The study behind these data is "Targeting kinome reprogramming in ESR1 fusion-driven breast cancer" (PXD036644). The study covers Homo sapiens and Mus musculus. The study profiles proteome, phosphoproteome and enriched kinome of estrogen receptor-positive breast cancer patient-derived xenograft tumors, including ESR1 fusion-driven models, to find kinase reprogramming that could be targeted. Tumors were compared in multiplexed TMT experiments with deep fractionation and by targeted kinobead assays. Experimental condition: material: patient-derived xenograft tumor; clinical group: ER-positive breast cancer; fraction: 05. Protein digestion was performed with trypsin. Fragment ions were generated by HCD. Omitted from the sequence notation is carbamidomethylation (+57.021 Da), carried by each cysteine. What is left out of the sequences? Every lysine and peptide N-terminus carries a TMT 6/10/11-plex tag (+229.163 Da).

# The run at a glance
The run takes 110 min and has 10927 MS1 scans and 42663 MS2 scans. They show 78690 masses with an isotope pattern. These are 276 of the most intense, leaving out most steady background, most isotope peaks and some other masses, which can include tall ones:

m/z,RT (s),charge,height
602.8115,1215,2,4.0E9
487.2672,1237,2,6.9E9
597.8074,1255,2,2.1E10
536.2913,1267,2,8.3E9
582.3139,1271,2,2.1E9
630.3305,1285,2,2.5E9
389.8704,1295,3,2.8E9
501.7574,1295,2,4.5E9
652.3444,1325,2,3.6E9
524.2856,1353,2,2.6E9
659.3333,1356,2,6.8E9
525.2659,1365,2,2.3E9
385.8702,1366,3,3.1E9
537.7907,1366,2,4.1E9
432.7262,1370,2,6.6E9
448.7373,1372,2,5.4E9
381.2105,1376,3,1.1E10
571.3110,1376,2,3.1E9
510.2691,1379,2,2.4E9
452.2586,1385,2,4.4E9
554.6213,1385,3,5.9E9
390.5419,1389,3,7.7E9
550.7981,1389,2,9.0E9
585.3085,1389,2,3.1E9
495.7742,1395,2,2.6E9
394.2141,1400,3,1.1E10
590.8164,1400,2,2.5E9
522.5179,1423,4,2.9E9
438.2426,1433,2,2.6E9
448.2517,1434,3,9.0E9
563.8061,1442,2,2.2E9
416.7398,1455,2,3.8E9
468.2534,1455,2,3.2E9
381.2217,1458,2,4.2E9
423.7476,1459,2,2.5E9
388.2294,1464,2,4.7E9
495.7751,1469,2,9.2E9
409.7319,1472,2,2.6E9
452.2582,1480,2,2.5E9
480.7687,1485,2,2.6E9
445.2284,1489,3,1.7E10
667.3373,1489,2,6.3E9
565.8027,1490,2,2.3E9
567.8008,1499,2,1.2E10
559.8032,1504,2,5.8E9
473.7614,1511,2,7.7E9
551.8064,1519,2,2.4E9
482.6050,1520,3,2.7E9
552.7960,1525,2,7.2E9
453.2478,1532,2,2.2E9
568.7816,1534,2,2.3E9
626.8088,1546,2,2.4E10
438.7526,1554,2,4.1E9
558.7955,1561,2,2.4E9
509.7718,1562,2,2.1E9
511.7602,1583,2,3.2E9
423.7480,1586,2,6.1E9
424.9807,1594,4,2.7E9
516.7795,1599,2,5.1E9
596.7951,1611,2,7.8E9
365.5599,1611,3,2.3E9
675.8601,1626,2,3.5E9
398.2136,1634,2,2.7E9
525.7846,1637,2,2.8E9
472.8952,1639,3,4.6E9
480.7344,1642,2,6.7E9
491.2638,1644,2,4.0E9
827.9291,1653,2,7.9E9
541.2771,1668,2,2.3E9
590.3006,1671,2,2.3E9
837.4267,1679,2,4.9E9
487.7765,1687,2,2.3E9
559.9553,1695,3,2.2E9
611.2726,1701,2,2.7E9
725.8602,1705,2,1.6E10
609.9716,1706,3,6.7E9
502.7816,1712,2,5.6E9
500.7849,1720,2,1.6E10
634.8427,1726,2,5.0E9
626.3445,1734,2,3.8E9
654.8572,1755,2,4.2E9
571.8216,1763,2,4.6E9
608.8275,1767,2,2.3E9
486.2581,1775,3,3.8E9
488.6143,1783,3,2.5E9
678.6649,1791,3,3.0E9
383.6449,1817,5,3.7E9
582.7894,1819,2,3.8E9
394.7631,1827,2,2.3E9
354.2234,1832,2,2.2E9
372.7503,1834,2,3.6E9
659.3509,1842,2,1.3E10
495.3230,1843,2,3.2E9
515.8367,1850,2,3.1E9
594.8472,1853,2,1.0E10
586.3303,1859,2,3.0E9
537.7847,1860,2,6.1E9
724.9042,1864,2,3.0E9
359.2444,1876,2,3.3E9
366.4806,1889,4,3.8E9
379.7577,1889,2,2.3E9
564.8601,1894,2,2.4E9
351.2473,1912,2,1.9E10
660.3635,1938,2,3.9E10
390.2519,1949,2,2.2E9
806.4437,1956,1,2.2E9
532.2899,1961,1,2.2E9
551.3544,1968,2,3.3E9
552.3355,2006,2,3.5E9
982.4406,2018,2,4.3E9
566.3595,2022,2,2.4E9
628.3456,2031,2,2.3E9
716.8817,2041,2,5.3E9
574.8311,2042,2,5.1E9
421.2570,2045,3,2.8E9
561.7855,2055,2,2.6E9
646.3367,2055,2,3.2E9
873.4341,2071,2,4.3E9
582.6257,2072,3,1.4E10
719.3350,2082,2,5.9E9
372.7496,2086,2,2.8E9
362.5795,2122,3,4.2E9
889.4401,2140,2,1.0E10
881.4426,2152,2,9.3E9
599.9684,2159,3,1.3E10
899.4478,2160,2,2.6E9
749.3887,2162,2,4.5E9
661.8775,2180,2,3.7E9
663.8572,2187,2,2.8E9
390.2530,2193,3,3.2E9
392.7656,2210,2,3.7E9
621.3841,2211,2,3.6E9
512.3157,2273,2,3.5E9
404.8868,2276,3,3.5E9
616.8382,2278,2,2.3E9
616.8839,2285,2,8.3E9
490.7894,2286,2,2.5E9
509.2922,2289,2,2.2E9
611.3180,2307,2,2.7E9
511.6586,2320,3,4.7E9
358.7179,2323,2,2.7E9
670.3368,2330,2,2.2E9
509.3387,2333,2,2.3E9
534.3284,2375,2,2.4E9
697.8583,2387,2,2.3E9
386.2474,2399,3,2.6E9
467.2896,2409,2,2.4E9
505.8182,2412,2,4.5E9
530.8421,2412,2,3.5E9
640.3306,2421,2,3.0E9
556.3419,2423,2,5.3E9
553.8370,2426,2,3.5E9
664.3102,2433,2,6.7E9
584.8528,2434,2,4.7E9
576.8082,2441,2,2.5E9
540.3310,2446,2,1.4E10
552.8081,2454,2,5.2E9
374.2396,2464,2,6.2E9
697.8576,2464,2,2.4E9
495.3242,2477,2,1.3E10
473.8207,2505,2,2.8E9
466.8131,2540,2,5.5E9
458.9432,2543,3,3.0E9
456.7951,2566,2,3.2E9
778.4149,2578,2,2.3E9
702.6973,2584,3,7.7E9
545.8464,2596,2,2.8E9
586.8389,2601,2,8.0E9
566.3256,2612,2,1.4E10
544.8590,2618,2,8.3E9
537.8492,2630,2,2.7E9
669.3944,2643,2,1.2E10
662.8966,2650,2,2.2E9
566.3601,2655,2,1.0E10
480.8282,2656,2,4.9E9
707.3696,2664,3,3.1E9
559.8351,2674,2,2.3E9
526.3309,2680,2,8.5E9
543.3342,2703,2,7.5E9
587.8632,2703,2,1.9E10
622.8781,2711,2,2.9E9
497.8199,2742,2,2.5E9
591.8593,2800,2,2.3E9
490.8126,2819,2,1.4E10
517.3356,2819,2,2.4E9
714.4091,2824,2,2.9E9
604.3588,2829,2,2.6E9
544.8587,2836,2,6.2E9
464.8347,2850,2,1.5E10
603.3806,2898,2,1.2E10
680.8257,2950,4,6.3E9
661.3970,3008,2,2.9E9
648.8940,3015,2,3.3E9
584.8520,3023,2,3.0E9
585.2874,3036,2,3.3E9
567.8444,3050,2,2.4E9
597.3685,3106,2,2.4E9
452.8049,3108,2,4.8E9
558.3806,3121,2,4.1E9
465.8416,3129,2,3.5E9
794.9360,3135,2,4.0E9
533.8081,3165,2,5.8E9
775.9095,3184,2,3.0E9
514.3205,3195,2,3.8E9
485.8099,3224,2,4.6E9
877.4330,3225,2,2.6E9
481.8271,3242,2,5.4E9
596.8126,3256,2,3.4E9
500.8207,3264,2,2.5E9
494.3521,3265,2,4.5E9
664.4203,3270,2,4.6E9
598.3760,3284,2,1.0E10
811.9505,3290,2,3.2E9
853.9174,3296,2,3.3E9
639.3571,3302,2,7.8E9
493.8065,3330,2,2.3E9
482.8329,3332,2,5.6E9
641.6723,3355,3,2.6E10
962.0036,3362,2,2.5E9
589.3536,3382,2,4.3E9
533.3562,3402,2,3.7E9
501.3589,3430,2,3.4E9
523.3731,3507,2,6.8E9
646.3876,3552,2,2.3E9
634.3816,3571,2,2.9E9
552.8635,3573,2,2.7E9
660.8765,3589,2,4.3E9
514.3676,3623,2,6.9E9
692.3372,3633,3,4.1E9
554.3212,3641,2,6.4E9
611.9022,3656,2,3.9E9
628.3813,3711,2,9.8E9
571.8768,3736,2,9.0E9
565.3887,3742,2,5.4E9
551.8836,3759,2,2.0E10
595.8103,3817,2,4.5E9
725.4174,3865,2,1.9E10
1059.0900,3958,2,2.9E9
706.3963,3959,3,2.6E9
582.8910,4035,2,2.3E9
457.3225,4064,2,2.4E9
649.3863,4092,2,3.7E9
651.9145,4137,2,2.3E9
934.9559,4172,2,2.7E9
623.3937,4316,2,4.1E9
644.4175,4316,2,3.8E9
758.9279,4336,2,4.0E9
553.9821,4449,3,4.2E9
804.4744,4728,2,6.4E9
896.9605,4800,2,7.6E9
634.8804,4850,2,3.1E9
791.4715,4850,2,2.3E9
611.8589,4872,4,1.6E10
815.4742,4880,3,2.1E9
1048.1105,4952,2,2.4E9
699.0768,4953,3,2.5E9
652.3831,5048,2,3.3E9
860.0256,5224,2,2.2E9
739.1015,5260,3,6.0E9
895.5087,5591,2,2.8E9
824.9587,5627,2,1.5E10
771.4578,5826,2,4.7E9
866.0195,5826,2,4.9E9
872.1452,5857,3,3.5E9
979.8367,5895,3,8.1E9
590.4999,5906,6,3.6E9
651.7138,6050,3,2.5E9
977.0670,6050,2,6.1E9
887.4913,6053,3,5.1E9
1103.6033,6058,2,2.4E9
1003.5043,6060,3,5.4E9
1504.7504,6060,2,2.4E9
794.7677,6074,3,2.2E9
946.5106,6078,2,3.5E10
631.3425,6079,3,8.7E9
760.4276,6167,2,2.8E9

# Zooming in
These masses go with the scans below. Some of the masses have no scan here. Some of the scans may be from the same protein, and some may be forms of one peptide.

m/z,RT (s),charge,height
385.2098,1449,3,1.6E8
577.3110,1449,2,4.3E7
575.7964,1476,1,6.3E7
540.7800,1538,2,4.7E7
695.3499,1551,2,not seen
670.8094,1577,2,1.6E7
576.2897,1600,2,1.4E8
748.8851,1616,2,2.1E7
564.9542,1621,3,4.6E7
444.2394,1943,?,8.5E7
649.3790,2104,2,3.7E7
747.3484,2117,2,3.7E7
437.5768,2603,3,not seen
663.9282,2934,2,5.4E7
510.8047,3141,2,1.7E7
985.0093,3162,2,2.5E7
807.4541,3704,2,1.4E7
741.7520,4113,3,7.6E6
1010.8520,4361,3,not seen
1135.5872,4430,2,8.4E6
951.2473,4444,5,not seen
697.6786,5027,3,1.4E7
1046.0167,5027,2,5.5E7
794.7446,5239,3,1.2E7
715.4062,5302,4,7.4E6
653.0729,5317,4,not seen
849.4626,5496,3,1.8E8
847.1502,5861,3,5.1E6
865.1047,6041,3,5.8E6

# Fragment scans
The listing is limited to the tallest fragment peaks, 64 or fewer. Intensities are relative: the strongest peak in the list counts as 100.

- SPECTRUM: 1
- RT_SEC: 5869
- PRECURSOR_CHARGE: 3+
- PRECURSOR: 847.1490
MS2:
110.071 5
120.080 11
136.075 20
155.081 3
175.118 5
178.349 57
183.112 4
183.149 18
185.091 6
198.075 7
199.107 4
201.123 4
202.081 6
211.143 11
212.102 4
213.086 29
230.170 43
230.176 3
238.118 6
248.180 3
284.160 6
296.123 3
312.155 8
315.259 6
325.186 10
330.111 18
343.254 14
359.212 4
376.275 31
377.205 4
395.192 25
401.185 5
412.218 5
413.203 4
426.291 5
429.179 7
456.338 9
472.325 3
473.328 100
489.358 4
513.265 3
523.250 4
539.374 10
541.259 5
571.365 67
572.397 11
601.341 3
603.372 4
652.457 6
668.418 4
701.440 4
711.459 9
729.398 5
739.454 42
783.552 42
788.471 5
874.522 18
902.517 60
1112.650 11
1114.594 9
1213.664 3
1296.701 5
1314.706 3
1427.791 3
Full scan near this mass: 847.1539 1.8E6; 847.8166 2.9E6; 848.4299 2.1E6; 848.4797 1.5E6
Top hit: ILDPAYPDVTLPLNSEVPK
Match probability: 99%
Assignments: 136.08 is Imm-Y | 183.11 is internal-VT-H2O | 183.15 is internal-LP-CO | 185.09 is internal-DP-CO | 201.12 is internal-VT | 202.08 is internal-NS | 211.14 is internal-LP | 213.09 is internal-DP | 230.17 is cleaved tag | 312.16 is internal-PDV | 315.26 is a1 | 325.19 is internal-PLN | 343.25 is b1 | 376.28 is y1 | 412.22 is internal-PLNS | 413.20 is internal-PDVT | 456.34 is b2 | 473.33 is y2 | 541.26 is internal-PLNSE | 571.37 is b3 | 572.40 is y3 | 668.42 is b4 | 701.44 is y4 | 711.46 is a5 | 739.45 is b5 | 788.47 is y5 | 874.52 is a6 | 902.52 is b6 | 1112.65 is y8 | 1114.59 is b8 | 1213.66 is b9 | 1296.70 is b10-H2O | 1314.71 is b10 | 1427.79 is b11

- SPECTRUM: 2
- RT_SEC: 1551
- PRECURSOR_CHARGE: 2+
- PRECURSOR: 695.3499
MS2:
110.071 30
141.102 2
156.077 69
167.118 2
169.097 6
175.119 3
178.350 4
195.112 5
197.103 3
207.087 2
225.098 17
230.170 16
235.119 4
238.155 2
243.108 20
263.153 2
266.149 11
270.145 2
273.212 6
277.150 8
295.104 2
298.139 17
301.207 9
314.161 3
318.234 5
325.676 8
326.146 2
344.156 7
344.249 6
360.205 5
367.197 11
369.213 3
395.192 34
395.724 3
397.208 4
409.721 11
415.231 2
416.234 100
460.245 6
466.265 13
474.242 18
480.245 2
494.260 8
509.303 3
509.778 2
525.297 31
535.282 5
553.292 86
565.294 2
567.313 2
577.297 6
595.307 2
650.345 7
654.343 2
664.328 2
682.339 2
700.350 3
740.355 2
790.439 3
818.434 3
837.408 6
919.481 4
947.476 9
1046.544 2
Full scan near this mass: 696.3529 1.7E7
Top hit: ADHPPAEVTSH
Match probability: 99%
Assignments: 110.07 is Imm-H | 141.10 is internal-PA-CO | 156.08 is y1 | 167.12 is internal-PP-CO | 169.10 is internal-PA | 195.11 is internal-PP | 225.10 is y2-H2O | 230.17 is cleaved tag | 235.12 is internal-HP | 243.11 is y2 | 266.15 is internal-PPA | 273.21 is a1 | 298.14 is internal-PAE | 301.21 is b1 | 326.15 is y3-H2O | 344.16 is y3 | 395.19 is internal-PPAE | 397.21 is internal-PAEV | 409.72 is b6 2+ | 416.23 is b2 | 474.24 is b7 2+ | 494.26 is internal-PPAEV | 525.30 is a3 | 535.28 is b3-H2O | 553.29 is b3 | 565.29 is b9-H2O 2+ | 595.31 is internal-PPAEVT | 650.35 is b4 | 740.36 is y7 | 790.44 is a6 | 818.43 is b6 | 837.41 is y8 | 919.48 is a7 | 947.48 is b7 | 1046.54 is b8

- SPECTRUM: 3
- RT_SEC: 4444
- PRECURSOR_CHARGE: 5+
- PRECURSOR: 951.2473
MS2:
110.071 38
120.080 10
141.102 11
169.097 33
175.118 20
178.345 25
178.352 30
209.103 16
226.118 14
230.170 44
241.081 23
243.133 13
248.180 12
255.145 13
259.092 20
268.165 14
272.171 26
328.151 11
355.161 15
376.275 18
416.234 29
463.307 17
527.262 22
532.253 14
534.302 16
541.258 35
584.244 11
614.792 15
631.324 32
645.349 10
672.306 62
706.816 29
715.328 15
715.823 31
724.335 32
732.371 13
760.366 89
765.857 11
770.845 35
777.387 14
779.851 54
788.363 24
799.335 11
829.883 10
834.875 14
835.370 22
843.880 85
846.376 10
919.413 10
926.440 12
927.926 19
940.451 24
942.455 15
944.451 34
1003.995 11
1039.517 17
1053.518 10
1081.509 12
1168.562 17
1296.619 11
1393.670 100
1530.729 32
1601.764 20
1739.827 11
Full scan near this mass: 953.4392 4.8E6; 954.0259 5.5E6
Top hit: no peptide assigned

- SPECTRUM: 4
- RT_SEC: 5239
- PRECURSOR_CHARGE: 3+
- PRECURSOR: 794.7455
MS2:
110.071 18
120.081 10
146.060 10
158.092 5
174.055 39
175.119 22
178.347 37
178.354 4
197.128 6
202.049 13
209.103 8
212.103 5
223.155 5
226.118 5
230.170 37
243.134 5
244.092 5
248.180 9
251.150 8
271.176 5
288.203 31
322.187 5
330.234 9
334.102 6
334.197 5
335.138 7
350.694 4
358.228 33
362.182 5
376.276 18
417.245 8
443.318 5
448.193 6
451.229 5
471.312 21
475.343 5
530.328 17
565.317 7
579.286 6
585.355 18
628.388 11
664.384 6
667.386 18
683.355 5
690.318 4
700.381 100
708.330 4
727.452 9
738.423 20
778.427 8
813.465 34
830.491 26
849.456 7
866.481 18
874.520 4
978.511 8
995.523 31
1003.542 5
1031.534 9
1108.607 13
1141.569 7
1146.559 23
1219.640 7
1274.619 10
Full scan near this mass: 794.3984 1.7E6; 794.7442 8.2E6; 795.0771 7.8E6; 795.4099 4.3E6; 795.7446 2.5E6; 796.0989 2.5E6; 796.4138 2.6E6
Top hit: QLNDLW[Dioxidation]DQIEQAHLELR
Match probability: 90%
Assignments: 110.07 is Imm-H | 158.09 is y1-NH3 | 175.12 is y1 | 209.10 is internal-AH | 223.16 is internal-HL-CO | 230.17 is cleaved tag | 243.13 is internal-IE | 244.09 is internal-DQ | 251.15 is internal-HL | 271.18 is y2-NH3 | 288.20 is y2 | 322.19 is internal-AHL | 330.23 is a1 | 334.10 is internal-W[Dioxidation]D | 334.20 is y5 2+ | 358.23 is b1 | 417.25 is y3 | 443.32 is a2 | 451.23 is internal-AHLE | 471.31 is b2 | 530.33 is y4 | 585.36 is b3 | 667.39 is y5 | 683.36 is b4-NH3 | 700.38 is b4 | 738.42 is y6 | 813.47 is b5 | 849.46 is y7-NH3 | 866.48 is y7 | 995.52 is y8 | 1003.54 is a6 | 1031.53 is b6 | 1108.61 is y9 | 1146.56 is b7 | 1219.64 is y10-NH3 | 1274.62 is b8

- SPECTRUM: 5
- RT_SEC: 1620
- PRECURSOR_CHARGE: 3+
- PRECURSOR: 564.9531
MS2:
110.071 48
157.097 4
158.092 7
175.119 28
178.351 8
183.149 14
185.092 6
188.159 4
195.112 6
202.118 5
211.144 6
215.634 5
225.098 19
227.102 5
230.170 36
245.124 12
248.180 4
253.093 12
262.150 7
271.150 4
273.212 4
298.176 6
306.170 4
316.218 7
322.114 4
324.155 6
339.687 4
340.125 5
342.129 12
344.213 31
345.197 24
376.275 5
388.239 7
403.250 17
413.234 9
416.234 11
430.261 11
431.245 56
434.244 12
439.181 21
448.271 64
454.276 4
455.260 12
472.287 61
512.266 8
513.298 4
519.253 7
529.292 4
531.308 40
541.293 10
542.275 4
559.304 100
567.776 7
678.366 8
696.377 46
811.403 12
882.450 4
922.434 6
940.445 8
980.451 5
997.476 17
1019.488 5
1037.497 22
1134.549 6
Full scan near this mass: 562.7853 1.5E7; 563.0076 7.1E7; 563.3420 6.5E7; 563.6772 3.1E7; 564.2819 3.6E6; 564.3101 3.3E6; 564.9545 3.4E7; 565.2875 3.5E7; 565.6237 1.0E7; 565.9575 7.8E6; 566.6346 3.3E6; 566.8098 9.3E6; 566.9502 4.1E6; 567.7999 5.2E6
Top hit: NSQPPEDHSPISR
Match probability: 99%
Assignments: 110.07 is Imm-H | 157.10 is internal-SP-CO | 158.09 is y1-NH3 | 175.12 is y1 | 183.15 is internal-PI-CO | 185.09 is internal-SP | 195.11 is internal-PP | 211.14 is internal-PI | 225.10 is internal-HS | 227.10 is internal-PE | 230.17 is cleaved tag | 245.12 is y2-NH3 | 253.09 is internal-DH | 262.15 is y2 | 298.18 is internal-SPI | 316.22 is a1 | 322.11 is internal-DHS-H2O | 324.16 is internal-PPE | 339.69 is y6-H2O 2+ | 340.13 is internal-DHS | 342.13 is internal-PED | 344.21 is b1 | 403.25 is a2 | 413.23 is b2-H2O | 431.25 is b2 | 439.18 is internal-PPED | 454.28 is y4-H2O | 455.26 is y4-NH3 | 472.29 is y4 | 519.25 is y9 2+ | 531.31 is a3 | 541.29 is b3-H2O | 542.28 is b3-NH3 | 559.30 is b3 | 567.78 is b8 2+ | 678.37 is y6-H2O | 696.38 is y6 | 811.40 is y7 | 882.45 is b6 | 922.43 is y8-H2O | 940.45 is y8 | 980.45 is b7-NH3 | 997.48 is b7 | 1019.49 is y9-H2O | 1037.50 is y9

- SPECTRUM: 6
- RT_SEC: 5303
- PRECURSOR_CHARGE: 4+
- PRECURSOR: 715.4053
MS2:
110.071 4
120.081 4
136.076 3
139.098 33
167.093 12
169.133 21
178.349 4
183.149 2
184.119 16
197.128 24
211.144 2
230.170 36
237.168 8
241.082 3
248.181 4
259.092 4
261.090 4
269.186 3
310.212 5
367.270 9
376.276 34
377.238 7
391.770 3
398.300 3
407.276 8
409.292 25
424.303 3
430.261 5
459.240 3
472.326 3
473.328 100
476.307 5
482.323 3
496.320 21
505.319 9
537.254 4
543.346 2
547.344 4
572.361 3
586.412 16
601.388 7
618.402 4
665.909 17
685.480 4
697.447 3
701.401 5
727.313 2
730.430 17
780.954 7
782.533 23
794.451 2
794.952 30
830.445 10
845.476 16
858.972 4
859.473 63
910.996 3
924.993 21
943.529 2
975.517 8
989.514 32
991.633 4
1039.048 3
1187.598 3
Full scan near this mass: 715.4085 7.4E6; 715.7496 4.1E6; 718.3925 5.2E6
Top hit: FVASKPLEEEEMEVPVLPK
Match probability: 99%
Assignments: 120.08 is Imm-F | 169.13 is internal-VP-CO | 183.15 is internal-PL-CO | 197.13 is internal-VP | 211.14 is internal-PL | 230.17 is cleaved tag | 237.17 is y2 2+ | 241.08 is internal-EE-H2O | 259.09 is internal-EE | 261.09 is internal-EM | 310.21 is internal-PVL | 376.28 is y1 | 377.24 is b1 | 391.77 is y5 2+ | 473.33 is y2 | 476.31 is b2 | 496.32 is b5 2+ | 547.34 is b3 | 586.41 is y3 | 601.39 is b7 2+ | 665.91 is b8 2+ | 685.48 is y4 | 697.45 is internal-KPLE | 727.31 is internal-PLEEEE | 730.43 is b9 2+ | 782.53 is y5 | 794.95 is b10 2+ | 859.47 is b11 2+ | 924.99 is b12 2+ | 989.51 is b13 2+ | 991.63 is b5 | 1039.05 is b14 2+

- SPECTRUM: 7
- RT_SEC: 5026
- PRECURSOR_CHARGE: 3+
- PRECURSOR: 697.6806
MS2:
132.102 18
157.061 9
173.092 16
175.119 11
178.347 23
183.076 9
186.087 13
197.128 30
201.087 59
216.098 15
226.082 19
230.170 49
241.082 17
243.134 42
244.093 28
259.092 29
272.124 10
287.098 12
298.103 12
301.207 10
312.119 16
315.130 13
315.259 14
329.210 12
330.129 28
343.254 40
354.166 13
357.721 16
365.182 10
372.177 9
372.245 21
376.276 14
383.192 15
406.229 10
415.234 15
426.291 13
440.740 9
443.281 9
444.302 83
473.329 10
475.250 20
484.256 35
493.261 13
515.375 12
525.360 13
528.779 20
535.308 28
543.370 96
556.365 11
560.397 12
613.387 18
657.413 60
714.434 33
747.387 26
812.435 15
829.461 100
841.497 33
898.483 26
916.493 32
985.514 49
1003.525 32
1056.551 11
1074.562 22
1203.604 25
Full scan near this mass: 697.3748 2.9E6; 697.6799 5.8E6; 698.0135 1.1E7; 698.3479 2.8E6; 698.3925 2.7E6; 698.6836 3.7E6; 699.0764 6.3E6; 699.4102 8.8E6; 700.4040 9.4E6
Top hit: ITVNGDSSAEAEELANEI
Match probability: 99%
Assignments: 132.10 is y1 | 173.09 is internal-AE-CO | 183.08 is internal-AE-H2O | 186.09 is internal-AN | 201.09 is internal-AE | 216.10 is internal-NE-CO | 226.08 is internal-NE-H2O | 230.17 is cleaved tag | 241.08 is internal-EE-H2O | 243.13 is y2-H2O | 244.09 is internal-NE | 259.09 is internal-EE | 272.12 is internal-AEA | 287.10 is internal-NGD | 312.12 is internal-EAE-H2O | 315.13 is internal-ANE | 315.26 is a1 | 330.13 is internal-EAE | 343.25 is b1 | 354.17 is internal-EEL-H2O | 372.18 is internal-EEL | 426.29 is b2-H2O | 444.30 is b2 | 515.38 is a3 | 525.36 is b3-H2O | 543.37 is b3 | 657.41 is b4 | 714.43 is b5 | 812.44 is b6-NH3 | 829.46 is b6 | 898.48 is b7-H2O | 916.49 is b7 | 985.51 is b8-H2O | 1003.53 is b8 | 1056.55 is b9-H2O | 1074.56 is b9 | 1203.60 is b10

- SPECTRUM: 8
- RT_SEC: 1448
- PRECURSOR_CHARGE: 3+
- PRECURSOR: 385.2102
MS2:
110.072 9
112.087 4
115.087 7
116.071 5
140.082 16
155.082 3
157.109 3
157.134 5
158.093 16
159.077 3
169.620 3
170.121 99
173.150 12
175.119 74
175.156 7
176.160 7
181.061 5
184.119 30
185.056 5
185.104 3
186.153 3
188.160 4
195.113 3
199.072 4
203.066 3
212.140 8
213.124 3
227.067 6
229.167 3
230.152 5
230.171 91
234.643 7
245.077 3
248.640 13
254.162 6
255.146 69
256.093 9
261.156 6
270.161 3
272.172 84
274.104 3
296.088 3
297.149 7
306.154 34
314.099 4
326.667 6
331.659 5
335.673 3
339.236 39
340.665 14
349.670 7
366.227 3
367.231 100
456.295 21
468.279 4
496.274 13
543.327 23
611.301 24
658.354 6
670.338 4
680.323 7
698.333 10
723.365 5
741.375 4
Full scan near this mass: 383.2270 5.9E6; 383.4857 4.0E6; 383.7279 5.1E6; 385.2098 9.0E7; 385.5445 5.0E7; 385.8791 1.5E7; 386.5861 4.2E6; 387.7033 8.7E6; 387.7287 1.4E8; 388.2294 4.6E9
Top hit: HEDSAIPR
Match probability: 99%
Assignments: 110.07 is Imm-H | 112.09 is Imm-R-NH3 | 157.11 is y1-H2O | 158.09 is y1-NH3 | 159.08 is internal-SA | 175.12 is y1 | 184.12 is b1 2+ | 185.06 is internal-DS-H2O | 203.07 is internal-DS | 227.07 is internal-ED-H2O | 230.17 is cleaved tag | 245.08 is internal-ED | 248.64 is b2 2+ | 254.16 is y2-H2O | 255.15 is y2-NH3 | 256.09 is internal-DSA-H2O | 272.17 is y2 | 274.10 is internal-DSA | 297.15 is b3-H2O 2+ | 306.15 is b3 2+ | 339.24 is a1 | 340.67 is b4-H2O 2+ | 349.67 is b4 2+ | 367.23 is b1 | 456.30 is y4 | 468.28 is a2 | 496.27 is b2 | 543.33 is y5 | 611.30 is b3 | 658.35 is y6 | 670.34 is a4 | 680.32 is b4-H2O | 698.33 is b4

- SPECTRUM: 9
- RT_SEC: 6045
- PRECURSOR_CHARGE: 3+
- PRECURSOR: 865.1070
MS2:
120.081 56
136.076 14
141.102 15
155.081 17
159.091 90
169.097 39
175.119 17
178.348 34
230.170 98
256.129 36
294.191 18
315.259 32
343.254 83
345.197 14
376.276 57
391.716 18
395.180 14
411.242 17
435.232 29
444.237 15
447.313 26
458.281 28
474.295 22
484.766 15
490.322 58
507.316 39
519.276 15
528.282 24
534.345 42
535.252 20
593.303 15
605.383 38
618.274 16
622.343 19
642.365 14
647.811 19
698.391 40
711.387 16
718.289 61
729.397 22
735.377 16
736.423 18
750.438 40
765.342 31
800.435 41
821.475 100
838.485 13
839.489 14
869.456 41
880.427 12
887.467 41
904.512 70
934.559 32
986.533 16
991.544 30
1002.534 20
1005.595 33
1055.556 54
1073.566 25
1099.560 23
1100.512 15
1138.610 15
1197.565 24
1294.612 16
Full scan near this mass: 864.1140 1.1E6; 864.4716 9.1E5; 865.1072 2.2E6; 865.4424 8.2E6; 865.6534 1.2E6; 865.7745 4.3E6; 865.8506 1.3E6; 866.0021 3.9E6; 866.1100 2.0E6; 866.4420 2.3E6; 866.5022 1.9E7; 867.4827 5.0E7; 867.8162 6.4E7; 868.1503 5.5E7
Top hit: LFPYALAFM[Oxidation]PPGYEEDMK
Match probability: 99%
Assignments: 120.08 is Imm-F | 136.08 is Imm-Y | 230.17 is cleaved tag | 315.26 is a1 | 343.25 is b1 | 376.28 is y1 | 490.32 is b2 | 507.32 is y2 | 622.34 is y3 | 647.81 is y9 2+ | 750.44 is b4 | 821.48 is b5 | 880.43 is y5 | 934.56 is b6 | 1005.60 is b7 | 1100.51 is y7 | 1197.57 is y8 | 1294.61 is y9

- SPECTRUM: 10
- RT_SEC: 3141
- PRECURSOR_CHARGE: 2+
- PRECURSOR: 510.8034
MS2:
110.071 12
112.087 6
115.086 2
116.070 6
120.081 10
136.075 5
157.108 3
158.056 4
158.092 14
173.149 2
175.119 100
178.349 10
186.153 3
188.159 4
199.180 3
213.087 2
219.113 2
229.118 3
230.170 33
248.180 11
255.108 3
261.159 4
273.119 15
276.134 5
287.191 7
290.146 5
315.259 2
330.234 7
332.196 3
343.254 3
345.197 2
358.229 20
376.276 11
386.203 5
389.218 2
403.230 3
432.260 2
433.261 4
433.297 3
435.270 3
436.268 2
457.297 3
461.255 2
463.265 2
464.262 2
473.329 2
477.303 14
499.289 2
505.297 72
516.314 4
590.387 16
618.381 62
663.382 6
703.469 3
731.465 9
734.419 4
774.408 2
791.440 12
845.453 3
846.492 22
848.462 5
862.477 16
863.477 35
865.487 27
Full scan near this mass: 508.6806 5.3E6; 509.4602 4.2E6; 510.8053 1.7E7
Top hit: GAFLIDR
Match probability: 99%
Assignments: 112.09 is Imm-R-NH3 | 120.08 is Imm-F | 157.11 is y1-H2O | 158.09 is y1-NH3 | 175.12 is y1 | 219.11 is internal-AF | 229.12 is internal-ID | 230.17 is cleaved tag | 261.16 is internal-FL | 273.12 is y2-NH3 | 287.19 is b1 | 290.15 is y2 | 330.23 is a2 | 332.20 is y5 2+ | 358.23 is b2 | 386.20 is y3-NH3 | 403.23 is y3 | 477.30 is a3 | 499.29 is y4-NH3 | 505.30 is b3 | 516.31 is y4 | 590.39 is a4 | 618.38 is b4 | 663.38 is y5 | 703.47 is a5 | 731.47 is b5 | 734.42 is y6 | 846.49 is b6

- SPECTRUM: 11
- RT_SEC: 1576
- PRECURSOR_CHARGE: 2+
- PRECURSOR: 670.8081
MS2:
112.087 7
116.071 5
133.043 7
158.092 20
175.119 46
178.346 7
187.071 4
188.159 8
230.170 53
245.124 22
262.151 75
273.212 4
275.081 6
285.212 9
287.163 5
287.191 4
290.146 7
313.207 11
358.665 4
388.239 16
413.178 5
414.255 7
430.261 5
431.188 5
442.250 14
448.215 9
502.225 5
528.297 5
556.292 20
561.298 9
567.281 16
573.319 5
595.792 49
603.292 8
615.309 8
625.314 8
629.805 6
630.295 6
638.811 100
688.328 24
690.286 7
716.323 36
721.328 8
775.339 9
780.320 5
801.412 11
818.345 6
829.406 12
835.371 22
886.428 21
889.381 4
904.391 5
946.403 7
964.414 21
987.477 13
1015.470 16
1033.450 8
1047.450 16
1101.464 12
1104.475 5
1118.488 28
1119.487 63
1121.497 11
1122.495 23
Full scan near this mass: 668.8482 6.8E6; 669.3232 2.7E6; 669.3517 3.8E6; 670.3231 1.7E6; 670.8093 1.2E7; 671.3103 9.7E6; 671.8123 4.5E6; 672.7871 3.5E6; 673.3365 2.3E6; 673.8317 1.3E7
Top hit: M[Oxidation]ENCLGESR
Match probability: 99%
Assignments: 112.09 is Imm-R-NH3 | 133.04 is Imm-C(cam) | 158.09 is y1-NH3 | 175.12 is y1 | 230.17 is cleaved tag | 245.12 is y2-NH3 | 262.15 is y2 | 431.19 is y4-NH3 | 442.25 is b2-CH4SO | 448.22 is y4 | 556.29 is b3-CH4SO | 561.30 is y5 | 638.81 is precursor-CH4SO 2+ | 716.32 is b4-CH4SO | 721.33 is y6 | 780.32 is b4 | 818.35 is y7-NH3 | 829.41 is b5-CH4SO | 835.37 is y7 | 886.43 is b6-CH4SO | 946.40 is y8-H2O | 964.41 is y8 | 1015.47 is b7-CH4SO

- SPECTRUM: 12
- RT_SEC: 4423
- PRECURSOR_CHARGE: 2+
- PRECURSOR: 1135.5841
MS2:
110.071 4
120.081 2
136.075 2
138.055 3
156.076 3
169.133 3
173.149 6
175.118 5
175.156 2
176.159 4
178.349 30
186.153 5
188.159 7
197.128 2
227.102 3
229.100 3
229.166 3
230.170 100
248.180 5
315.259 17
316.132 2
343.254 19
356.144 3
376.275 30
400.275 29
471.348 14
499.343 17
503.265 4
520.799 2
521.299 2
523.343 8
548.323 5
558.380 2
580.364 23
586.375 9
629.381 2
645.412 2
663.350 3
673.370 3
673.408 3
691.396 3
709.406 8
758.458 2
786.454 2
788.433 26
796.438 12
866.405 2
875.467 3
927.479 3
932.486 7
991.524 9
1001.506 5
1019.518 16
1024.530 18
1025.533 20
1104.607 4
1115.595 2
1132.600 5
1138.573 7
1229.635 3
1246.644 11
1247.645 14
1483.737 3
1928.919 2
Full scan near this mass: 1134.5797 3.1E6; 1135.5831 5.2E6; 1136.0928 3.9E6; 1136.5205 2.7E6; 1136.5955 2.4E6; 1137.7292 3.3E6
Top hit: IGVSSDSGSINPMSEGFK
Match probability: 99%
Assignments: 120.08 is Imm-F | 229.10 is internal-PM | 230.17 is cleaved tag | 315.26 is a1 | 316.13 is internal-PMS | 343.25 is b1 | 376.28 is y1 | 400.28 is b2 | 471.35 is a3 | 499.34 is b3 | 523.34 is y2 | 558.38 is a4 | 580.36 is y3 | 586.38 is b4 | 645.41 is a5 | 673.41 is b5 | 691.40 is y4-H2O | 709.41 is y4 | 788.43 is b6 | 796.44 is y5 | 875.47 is b7 | 927.48 is y6 | 932.49 is b8 | 991.52 is a9 | 1001.51 is b9-H2O | 1019.52 is b9 | 1024.53 is y7 | 1025.53 is y7 M+1 | 1104.61 is a10 | 1132.60 is b10 | 1138.57 is y8 | 1246.64 is b11 | 1247.65 is b11 M+1

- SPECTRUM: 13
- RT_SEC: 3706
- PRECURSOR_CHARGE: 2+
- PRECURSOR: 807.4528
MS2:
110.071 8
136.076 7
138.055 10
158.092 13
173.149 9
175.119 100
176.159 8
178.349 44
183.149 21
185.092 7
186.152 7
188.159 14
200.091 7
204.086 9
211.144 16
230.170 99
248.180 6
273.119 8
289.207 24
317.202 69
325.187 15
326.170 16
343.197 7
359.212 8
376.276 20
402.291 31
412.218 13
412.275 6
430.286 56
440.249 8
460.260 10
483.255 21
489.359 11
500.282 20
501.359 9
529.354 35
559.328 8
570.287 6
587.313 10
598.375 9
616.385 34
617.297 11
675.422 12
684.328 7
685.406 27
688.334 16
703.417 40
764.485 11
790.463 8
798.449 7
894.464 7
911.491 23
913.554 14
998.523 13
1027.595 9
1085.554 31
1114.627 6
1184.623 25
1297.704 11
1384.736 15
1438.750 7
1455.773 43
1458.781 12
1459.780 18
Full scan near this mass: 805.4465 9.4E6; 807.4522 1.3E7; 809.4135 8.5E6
Top hit: SIVSSPLNSPLDR
Match probability: 99%
Assignments: 158.09 is y1-NH3 | 175.12 is y1 | 183.15 is internal-PL-CO | 185.09 is internal-SP | 211.14 is internal-PL | 230.17 is cleaved tag | 273.12 is y2-NH3 | 289.21 is a1 | 317.20 is b1 | 325.19 is internal-PLN | 326.17 is internal-PLD | 402.29 is a2 | 412.22 is internal-SPLN | 412.28 is b2-H2O | 430.29 is b2 | 483.26 is y4-NH3 | 500.28 is y4 | 501.36 is a3 | 529.35 is b3 | 570.29 is y5-NH3 | 587.31 is y5 | 598.38 is b4-H2O | 616.39 is b4 | 675.42 is a5 | 684.33 is y6-NH3 | 685.41 is b5-H2O | 703.42 is b5 | 798.45 is precursor-H2O 2+ | 894.46 is y8-NH3 | 911.49 is y8 | 913.55 is b7 | 998.52 is y9 | 1027.60 is b8 | 1085.55 is y10 | 1114.63 is b9 | 1184.62 is y11 | 1297.70 is y12

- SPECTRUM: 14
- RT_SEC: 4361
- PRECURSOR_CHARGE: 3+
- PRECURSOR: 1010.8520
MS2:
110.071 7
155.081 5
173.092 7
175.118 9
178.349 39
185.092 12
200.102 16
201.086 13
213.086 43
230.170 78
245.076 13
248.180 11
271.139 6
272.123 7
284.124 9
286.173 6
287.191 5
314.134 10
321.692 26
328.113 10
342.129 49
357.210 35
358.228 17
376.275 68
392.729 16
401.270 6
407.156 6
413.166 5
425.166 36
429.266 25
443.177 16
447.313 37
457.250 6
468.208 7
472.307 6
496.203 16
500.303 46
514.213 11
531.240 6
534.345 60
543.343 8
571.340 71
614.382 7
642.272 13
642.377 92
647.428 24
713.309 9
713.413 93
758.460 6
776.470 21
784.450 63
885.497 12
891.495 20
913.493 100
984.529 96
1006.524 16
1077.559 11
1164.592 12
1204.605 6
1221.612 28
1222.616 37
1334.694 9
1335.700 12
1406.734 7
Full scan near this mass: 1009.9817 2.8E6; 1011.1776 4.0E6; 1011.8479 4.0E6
Top hit: IPGTDAQ[Deamidated]AQAEDM[Oxidation]NVKLEGEPSVR
Match probability: 70%
Next best: IPGTDAQ[Deamidated]AQAEDMNVKLEGEP[Oxidation]SVR 10%; another sequence or form 20%
Assignments (top candidate): 175.12 is y1 | 713.41 is b5 | 784.45 is b6 | 885.50 is a7 | 913.49 is b7 | 984.53 is b8 | 1222.62 is b19 2+ | 1335.70 is b21 2+

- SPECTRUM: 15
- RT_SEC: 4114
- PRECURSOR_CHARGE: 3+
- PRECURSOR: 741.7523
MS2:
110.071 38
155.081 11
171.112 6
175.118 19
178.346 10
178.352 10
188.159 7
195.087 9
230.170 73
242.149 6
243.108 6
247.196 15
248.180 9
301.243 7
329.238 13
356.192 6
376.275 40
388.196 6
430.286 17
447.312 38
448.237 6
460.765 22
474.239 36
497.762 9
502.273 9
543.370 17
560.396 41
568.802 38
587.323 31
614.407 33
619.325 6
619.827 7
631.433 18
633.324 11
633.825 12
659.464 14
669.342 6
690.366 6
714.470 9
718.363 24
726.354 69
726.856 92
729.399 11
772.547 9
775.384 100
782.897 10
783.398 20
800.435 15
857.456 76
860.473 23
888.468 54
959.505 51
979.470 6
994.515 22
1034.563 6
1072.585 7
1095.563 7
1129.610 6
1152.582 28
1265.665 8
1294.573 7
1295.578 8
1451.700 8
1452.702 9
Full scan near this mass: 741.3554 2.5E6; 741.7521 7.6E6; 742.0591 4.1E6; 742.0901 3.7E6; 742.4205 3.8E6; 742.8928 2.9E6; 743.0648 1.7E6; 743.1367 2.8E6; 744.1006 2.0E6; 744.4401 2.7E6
Top hit: W[Dioxidation]KDTDEADLVLAK
Match probability: 90%
Assignments: 230.17 is cleaved tag | 376.28 is y1 | 430.29 is y2-NH3 | 447.31 is y2 | 448.24 is b1 | 460.77 is b3 2+ | 543.37 is y3-NH3 | 560.40 is y3 | 568.80 is b5 2+ | 633.32 is b6 2+ | 633.83 is b6 2+ M+1 | 659.46 is y4 | 726.35 is b8 2+ | 726.86 is b8 2+ M+1 | 772.55 is y5 | 782.90 is b9 2+ | 1451.70 is b8 | 1452.70 is b8 M+1

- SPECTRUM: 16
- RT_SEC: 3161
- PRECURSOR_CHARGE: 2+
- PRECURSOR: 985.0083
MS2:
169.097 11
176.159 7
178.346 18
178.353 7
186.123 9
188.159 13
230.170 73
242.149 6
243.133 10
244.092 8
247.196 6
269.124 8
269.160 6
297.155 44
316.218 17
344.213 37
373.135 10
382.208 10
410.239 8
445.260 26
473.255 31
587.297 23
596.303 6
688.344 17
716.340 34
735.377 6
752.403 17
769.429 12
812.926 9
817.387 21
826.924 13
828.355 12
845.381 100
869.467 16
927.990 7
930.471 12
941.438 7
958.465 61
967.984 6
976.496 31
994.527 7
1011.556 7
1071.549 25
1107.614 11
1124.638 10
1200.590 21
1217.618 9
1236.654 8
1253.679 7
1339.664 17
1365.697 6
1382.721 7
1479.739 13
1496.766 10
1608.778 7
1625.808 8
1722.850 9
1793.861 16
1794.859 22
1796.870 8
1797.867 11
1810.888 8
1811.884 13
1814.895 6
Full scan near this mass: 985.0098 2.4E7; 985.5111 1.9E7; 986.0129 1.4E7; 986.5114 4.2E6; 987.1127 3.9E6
Top hit: NENEEILERPAQLAN
Match probability: 99%
Assignments: 169.10 is internal-PA | 230.17 is cleaved tag | 242.15 is internal-QL | 243.13 is internal-EI | 244.09 is internal-EN | 297.16 is internal-PAQ | 316.22 is a1 | 344.21 is b1 | 373.14 is internal-ENE | 410.24 is internal-PAQL | 445.26 is a2 | 473.26 is b2 | 587.30 is b3 | 596.30 is y6-NH3 | 688.34 is a4 | 716.34 is b4 | 752.40 is y7-NH3 | 769.43 is y7 | 817.39 is a5 | 826.92 is b12 2+ | 828.36 is b5-NH3 | 845.38 is b5 | 930.47 is a6 | 941.44 is b6-NH3 | 958.47 is b6 | 976.50 is precursor-NH3 2+ | 994.53 is y9-NH3 | 1011.56 is y9 | 1071.55 is b7 | 1107.61 is y10-NH3 | 1124.64 is y10 | 1200.59 is b8 | 1236.65 is y11-NH3 | 1253.68 is y11 | 1339.66 is b9-NH3 | 1365.70 is y12-NH3 | 1382.72 is y12 | 1479.74 is y13-NH3 | 1496.77 is y13 | 1608.78 is y14-NH3 | 1625.81 is y14

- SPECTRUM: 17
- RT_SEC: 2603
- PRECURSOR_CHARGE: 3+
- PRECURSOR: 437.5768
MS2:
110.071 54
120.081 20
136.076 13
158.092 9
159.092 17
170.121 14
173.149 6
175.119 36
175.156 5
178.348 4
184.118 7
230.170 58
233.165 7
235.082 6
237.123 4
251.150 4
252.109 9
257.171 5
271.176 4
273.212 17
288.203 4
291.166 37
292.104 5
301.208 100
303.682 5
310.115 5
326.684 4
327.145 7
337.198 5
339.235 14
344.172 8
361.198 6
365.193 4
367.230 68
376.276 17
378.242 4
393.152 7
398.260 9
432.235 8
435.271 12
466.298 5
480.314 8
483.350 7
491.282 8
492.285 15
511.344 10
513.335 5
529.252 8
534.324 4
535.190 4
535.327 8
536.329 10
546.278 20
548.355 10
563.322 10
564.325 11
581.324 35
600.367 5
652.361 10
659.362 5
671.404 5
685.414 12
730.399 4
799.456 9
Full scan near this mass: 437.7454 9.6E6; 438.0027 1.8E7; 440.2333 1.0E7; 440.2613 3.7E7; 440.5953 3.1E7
Top hit: HVDALNAWR
Match probability: 99%
Assignments: 110.07 is Imm-H | 158.09 is y1-NH3 | 159.09 is Imm-W | 175.12 is y1 | 184.12 is b1 2+ | 230.17 is cleaved tag | 291.17 is b3 2+ | 326.68 is b4 2+ | 339.24 is a1 | 344.17 is y2-NH3 | 361.20 is y2 | 367.23 is b1 | 432.24 is y3 | 466.30 is b2 | 529.25 is y4-NH3 | 546.28 is y4 | 581.32 is b3 | 652.36 is b4 | 659.36 is y5 | 730.40 is y6

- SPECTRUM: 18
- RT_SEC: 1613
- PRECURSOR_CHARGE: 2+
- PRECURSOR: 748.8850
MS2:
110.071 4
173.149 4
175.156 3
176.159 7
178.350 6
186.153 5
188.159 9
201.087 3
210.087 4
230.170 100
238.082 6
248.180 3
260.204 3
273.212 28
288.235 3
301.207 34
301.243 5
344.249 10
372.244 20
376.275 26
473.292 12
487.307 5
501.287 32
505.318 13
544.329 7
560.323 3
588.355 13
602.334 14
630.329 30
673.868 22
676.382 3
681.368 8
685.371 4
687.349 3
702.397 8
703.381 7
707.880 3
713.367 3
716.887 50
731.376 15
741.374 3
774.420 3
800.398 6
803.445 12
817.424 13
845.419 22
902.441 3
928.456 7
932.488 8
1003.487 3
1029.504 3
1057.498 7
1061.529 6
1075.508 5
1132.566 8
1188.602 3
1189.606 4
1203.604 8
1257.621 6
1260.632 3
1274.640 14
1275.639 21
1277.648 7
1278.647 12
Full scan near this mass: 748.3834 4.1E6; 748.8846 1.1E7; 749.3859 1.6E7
Top hit: AAEETNM[Oxidation]EK
Match probability: 99%
Assignments: 230.17 is cleaved tag | 273.21 is a1 | 301.21 is b1 | 344.25 is a2 | 372.24 is b2 | 376.28 is y1 | 473.29 is a3 | 487.31 is y2-H2O | 501.29 is b3 | 505.32 is y2 | 588.36 is y3-CH4SO | 602.33 is a4 | 630.33 is b4 | 702.40 is y4-CH4SO | 703.38 is a5 | 713.37 is b5-H2O | 716.89 is precursor-CH4SO 2+ | 731.38 is b5 | 803.45 is y5-CH4SO | 817.42 is a6 | 845.42 is b6 | 928.46 is b7-CH4SO | 932.49 is y6-CH4SO | 1057.50 is b8-CH4SO | 1061.53 is y7-CH4SO | 1132.57 is y8-CH4SO

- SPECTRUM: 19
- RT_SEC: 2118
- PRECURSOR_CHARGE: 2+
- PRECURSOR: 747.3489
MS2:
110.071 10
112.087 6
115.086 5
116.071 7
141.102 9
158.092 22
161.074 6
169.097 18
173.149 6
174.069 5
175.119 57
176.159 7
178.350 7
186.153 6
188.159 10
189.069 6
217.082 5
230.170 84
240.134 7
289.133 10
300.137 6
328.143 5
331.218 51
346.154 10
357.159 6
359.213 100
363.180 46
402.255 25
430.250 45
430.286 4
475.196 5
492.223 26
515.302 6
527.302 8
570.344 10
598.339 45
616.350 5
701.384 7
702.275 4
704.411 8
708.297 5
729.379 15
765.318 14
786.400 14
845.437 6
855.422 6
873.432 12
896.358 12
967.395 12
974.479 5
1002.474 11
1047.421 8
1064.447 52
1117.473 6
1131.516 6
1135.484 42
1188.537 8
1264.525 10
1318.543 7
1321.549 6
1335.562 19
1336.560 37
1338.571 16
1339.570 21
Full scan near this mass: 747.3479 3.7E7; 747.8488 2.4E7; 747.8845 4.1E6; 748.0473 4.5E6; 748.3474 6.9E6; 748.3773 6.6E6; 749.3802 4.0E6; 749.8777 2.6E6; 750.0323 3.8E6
Top hit: EAPAMGSEEGMR
Match probability: 99%
Assignments: 112.09 is Imm-R-NH3 | 141.10 is internal-AP-CO | 158.09 is y1-NH3 | 161.07 is internal-MG-CO | 169.10 is internal-AP | 175.12 is y1 | 189.07 is internal-MG | 217.08 is internal-SE | 230.17 is cleaved tag | 240.13 is internal-APA | 289.13 is y2-NH3 | 300.14 is internal-PAM | 331.22 is a1 | 346.15 is y3-NH3 | 357.16 is internal-PAMG | 359.21 is b1 | 363.18 is y3 | 402.26 is a2 | 430.25 is b2 | 475.20 is y4-NH3 | 492.22 is y4 | 527.30 is b3 | 570.34 is a4 | 598.34 is b4 | 701.38 is a5 | 708.30 is y6 | 729.38 is b5 | 765.32 is y7 | 786.40 is b6 | 845.44 is a7 | 855.42 is b7-H2O | 873.43 is b7 | 896.36 is y8 | 967.40 is y9 | 974.48 is a8 | 1002.47 is b8 | 1047.42 is y10-NH3 | 1064.45 is y10 | 1117.47 is y11-H2O | 1131.52 is b9 | 1135.48 is y11 | 1188.54 is b10

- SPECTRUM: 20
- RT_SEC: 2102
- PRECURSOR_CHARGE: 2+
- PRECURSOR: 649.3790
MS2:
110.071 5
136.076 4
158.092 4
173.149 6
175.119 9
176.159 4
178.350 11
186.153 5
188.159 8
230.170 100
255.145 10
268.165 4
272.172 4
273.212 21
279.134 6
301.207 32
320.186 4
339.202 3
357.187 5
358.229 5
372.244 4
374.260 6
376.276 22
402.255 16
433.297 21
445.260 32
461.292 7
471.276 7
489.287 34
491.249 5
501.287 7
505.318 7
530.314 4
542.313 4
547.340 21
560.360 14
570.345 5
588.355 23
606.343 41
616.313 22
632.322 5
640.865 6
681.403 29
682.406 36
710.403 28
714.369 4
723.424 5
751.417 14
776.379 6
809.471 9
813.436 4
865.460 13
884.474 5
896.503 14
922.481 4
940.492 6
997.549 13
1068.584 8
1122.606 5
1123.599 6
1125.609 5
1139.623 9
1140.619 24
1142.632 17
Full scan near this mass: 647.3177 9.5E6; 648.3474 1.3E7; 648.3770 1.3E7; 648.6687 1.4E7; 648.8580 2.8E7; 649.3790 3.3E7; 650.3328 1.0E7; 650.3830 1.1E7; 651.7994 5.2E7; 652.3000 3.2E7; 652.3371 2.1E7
Top hit: ATSVYNGK
Match probability: 99%
Assignments: 136.08 is Imm-Y | 230.17 is cleaved tag | 273.21 is a1 | 301.21 is b1 | 374.26 is a2 | 376.28 is y1 | 402.26 is b2 | 433.30 is y2 | 461.29 is a3 | 471.28 is b3-H2O | 489.29 is b3 | 530.31 is y3-NH3 | 547.34 is y3 | 560.36 is a4 | 570.35 is b4-H2O | 588.36 is b4 | 640.87 is precursor-NH3 2+ | 710.40 is y4 | 723.42 is a5 | 751.42 is b5 | 809.47 is y5 | 865.46 is b6 | 896.50 is y6 | 922.48 is b7 | 997.55 is y7

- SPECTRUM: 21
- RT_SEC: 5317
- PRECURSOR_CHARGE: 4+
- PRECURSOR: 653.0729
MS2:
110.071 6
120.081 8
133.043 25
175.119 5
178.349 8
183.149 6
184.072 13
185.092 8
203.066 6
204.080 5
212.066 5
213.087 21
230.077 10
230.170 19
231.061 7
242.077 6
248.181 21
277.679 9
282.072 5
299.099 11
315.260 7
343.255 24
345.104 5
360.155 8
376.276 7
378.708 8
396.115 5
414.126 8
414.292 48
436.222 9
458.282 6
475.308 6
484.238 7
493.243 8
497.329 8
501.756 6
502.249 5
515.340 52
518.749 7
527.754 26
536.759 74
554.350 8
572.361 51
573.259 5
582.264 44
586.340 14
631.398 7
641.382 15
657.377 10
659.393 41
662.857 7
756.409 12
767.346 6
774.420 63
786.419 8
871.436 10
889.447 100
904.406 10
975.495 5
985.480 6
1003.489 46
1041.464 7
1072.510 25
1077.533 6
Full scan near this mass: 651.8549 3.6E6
Top hit: DLQAETPLGDLWHHDFWGSR
Match probability: 90%
Assignments: 110.07 is Imm-H | 120.08 is Imm-F | 175.12 is y1 | 230.17 is cleaved tag | 458.28 is b2 | 586.34 is b3 | 657.38 is b4 | 767.35 is y6 | 786.42 is b5 | 904.41 is y7 | 1041.46 is y8

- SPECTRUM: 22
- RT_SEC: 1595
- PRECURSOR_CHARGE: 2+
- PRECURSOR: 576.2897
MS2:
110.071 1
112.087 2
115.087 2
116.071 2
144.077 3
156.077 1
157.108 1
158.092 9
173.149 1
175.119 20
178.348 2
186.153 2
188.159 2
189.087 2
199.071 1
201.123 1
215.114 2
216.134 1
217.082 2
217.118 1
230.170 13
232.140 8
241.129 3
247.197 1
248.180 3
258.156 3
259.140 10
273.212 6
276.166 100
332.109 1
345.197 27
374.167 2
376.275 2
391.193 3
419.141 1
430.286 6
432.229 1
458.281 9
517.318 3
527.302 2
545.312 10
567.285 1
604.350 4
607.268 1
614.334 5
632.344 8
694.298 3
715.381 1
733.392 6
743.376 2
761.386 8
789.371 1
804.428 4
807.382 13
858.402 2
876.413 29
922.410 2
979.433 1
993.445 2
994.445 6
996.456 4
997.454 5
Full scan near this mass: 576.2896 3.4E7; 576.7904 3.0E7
Top hit: DLSSEDTR
Match probability: 99%
Assignments: 112.09 is Imm-R-NH3 | 157.11 is y1-H2O | 158.09 is y1-NH3 | 175.12 is y1 | 189.09 is internal-SE-CO | 199.07 is internal-SE-H2O | 201.12 is internal-LS | 217.08 is internal-SE | 230.17 is cleaved tag | 258.16 is y2-H2O | 259.14 is y2-NH3 | 276.17 is y2 | 332.11 is internal-SED | 345.20 is b1 | 374.17 is y3-NH3 | 391.19 is y3 | 419.14 is internal-SSED | 430.29 is a2 | 458.28 is b2 | 517.32 is a3 | 527.30 is b3-H2O | 545.31 is b3 | 567.29 is precursor-H2O 2+ | 604.35 is a4 | 607.27 is y5 | 614.33 is b4-H2O | 632.34 is b4 | 694.30 is y6 | 733.39 is a5 | 743.38 is b5-H2O | 761.39 is b5 | 789.37 is y7-H2O | 807.38 is y7 | 858.40 is b6-H2O | 876.41 is b6

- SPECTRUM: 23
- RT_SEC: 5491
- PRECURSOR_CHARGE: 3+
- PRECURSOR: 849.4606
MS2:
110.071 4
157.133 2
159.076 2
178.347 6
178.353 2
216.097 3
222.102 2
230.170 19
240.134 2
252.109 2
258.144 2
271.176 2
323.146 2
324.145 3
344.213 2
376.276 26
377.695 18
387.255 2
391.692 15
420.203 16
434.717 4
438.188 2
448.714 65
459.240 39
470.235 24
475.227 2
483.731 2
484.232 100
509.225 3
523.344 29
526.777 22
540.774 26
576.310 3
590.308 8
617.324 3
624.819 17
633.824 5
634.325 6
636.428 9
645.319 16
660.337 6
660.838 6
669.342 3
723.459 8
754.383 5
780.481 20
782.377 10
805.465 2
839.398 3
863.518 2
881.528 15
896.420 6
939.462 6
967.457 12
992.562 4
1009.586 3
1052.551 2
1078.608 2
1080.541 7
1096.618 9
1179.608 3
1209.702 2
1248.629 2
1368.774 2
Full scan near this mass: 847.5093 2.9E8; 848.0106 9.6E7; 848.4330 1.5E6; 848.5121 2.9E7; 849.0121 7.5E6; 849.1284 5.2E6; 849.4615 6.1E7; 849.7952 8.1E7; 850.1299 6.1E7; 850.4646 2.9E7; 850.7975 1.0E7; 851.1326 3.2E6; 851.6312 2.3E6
Top hit: NDWHGGAIVSALSQTGSLFK
Match probability: 99%
Assignments: 110.07 is Imm-H | 159.08 is internal-SA | 216.10 is internal-SQ | 230.17 is cleaved tag | 240.13 is internal-VSA-H2O | 252.11 is internal-HGG | 258.14 is internal-VSA | 323.15 is internal-HGGA | 324.15 is internal-WH | 344.21 is b1 | 376.28 is y1 | 391.69 is b4 2+ | 420.20 is b5 2+ | 438.19 is internal-WHGG | 448.71 is b6 2+ | 459.24 is b2 | 475.23 is b7-H2O 2+ | 484.23 is b7 2+ | 523.34 is y2 | 540.77 is b8 2+ | 590.31 is b9 2+ | 617.32 is a3 | 624.82 is b10-H2O 2+ | 633.82 is b10 2+ | 634.33 is b10 2+ M+1 | 636.43 is y3 | 645.32 is b3 | 660.34 is b11-H2O 2+ | 660.84 is b11-H2O 2+ M+1 | 669.34 is b11 2+ | 723.46 is y4 | 754.38 is a4 | 780.48 is y5 | 782.38 is b4 | 839.40 is b5 | 863.52 is y6-H2O | 881.53 is y6 | 896.42 is b6 | 939.46 is a7 | 967.46 is b7 | 992.56 is y7-NH3 | 1009.59 is y7 | 1052.55 is a8 | 1078.61 is y8-H2O | 1080.54 is b8 | 1096.62 is y8 | 1179.61 is b9 | 1209.70 is y9 | 1248.63 is b10-H2O

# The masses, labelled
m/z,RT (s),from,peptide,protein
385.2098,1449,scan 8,HEDSAIPR,CDC5L
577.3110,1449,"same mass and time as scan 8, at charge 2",HEDSAIPR,CDC5L
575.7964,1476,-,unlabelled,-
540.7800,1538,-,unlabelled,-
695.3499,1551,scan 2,ADHPPAEVTSH,LIMA1
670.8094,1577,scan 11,M[Oxidation]ENCLGESR,LIMA1
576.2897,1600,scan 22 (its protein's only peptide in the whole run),DLSSEDTR,ATF1 (rests on one peptide)
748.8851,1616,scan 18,AAEETNM[Oxidation]EK,LIMA1
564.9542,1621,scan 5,NSQPPEDHSPISR,KCTD9
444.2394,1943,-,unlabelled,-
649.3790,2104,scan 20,ATSVYNGK,KCTD9
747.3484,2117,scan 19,EAPAMGSEEGMR,MIDEAS
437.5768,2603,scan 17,HVDALNAWR,TMTC4
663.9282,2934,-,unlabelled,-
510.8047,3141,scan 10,GAFLIDR,KCTD9
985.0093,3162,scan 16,NENEEILERPAQLAN,LIMA1
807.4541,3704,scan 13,SIVSSPLNSPLDR,NUP153
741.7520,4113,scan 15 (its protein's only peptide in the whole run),W[Dioxidation]KDTDEADLVLAK,CBX5 (rests on one peptide)
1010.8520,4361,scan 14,IPGTDAQ[Deamidated]AQAEDM[Oxidation]NVKLEGEPSVR (uncertain),"MIDEAS, if the peptide is right"
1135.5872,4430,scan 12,IGVSSDSGSINPMSEGFK,NUP153
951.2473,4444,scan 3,unlabelled,-
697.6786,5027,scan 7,ITVNGDSSAEAEELANEI,NAA15
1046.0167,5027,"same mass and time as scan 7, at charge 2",ITVNGDSSAEAEELANEI,NAA15
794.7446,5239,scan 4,QLNDLW[Dioxidation]DQIEQAHLELR,CDC5L
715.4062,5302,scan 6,FVASKPLEEEEMEVPVLPK,NUP153
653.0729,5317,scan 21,DLQAETPLGDLWHHDFWGSR,TMTC4
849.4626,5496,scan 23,NDWHGGAIVSALSQTGSLFK,DAP3
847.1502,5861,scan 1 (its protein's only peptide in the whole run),ILDPAYPDVTLPLNSEVPK,Ube4b (rests on one peptide)
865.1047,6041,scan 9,LFPYALAFM[Oxidation]PPGYEEDMK,NAA15

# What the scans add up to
- Scans 2, 11, 16 and 18: 4 peptides of LIM domain and actin-binding protein 1 (LIMA1, Q9UHB6). These scans cover residues 44-52, 101-111, 161-169 and 469-483 of its 759 residues.
- Scans 4 and 8: 2 peptides of Cell division cycle 5-like protein (CDC5L, Q99459). These scans cover residues 734-750 and 758-765 of its 802 residues.
- Scans 5, 10 and 20: 3 peptides of BTB/POZ domain-containing protein KCTD9 (KCTD9, Q7L273). These scans cover residues 39-46, 134-140 and 190-202 of its 389 residues.
- Scans 6, 12 and 13: 3 peptides of Nuclear pore complex protein Nup153 (NUP153, P49790). These scans cover residues 330-342, 456-474 and 934-951 of its 1475 residues.
- Scans 7 and 9: 2 peptides of N-alpha-acetyltransferase 15, NatA auxiliary subunit (NAA15, Q9BXJ9). These scans cover residues 831-866 of its 866 residues.
- Scans 17 and 21: 2 peptides of Protein O-mannosyl-transferase TMTC4 (TMTC4, Q5T4D3). These scans cover residues 55-74 and 600-608 of its 741 residues.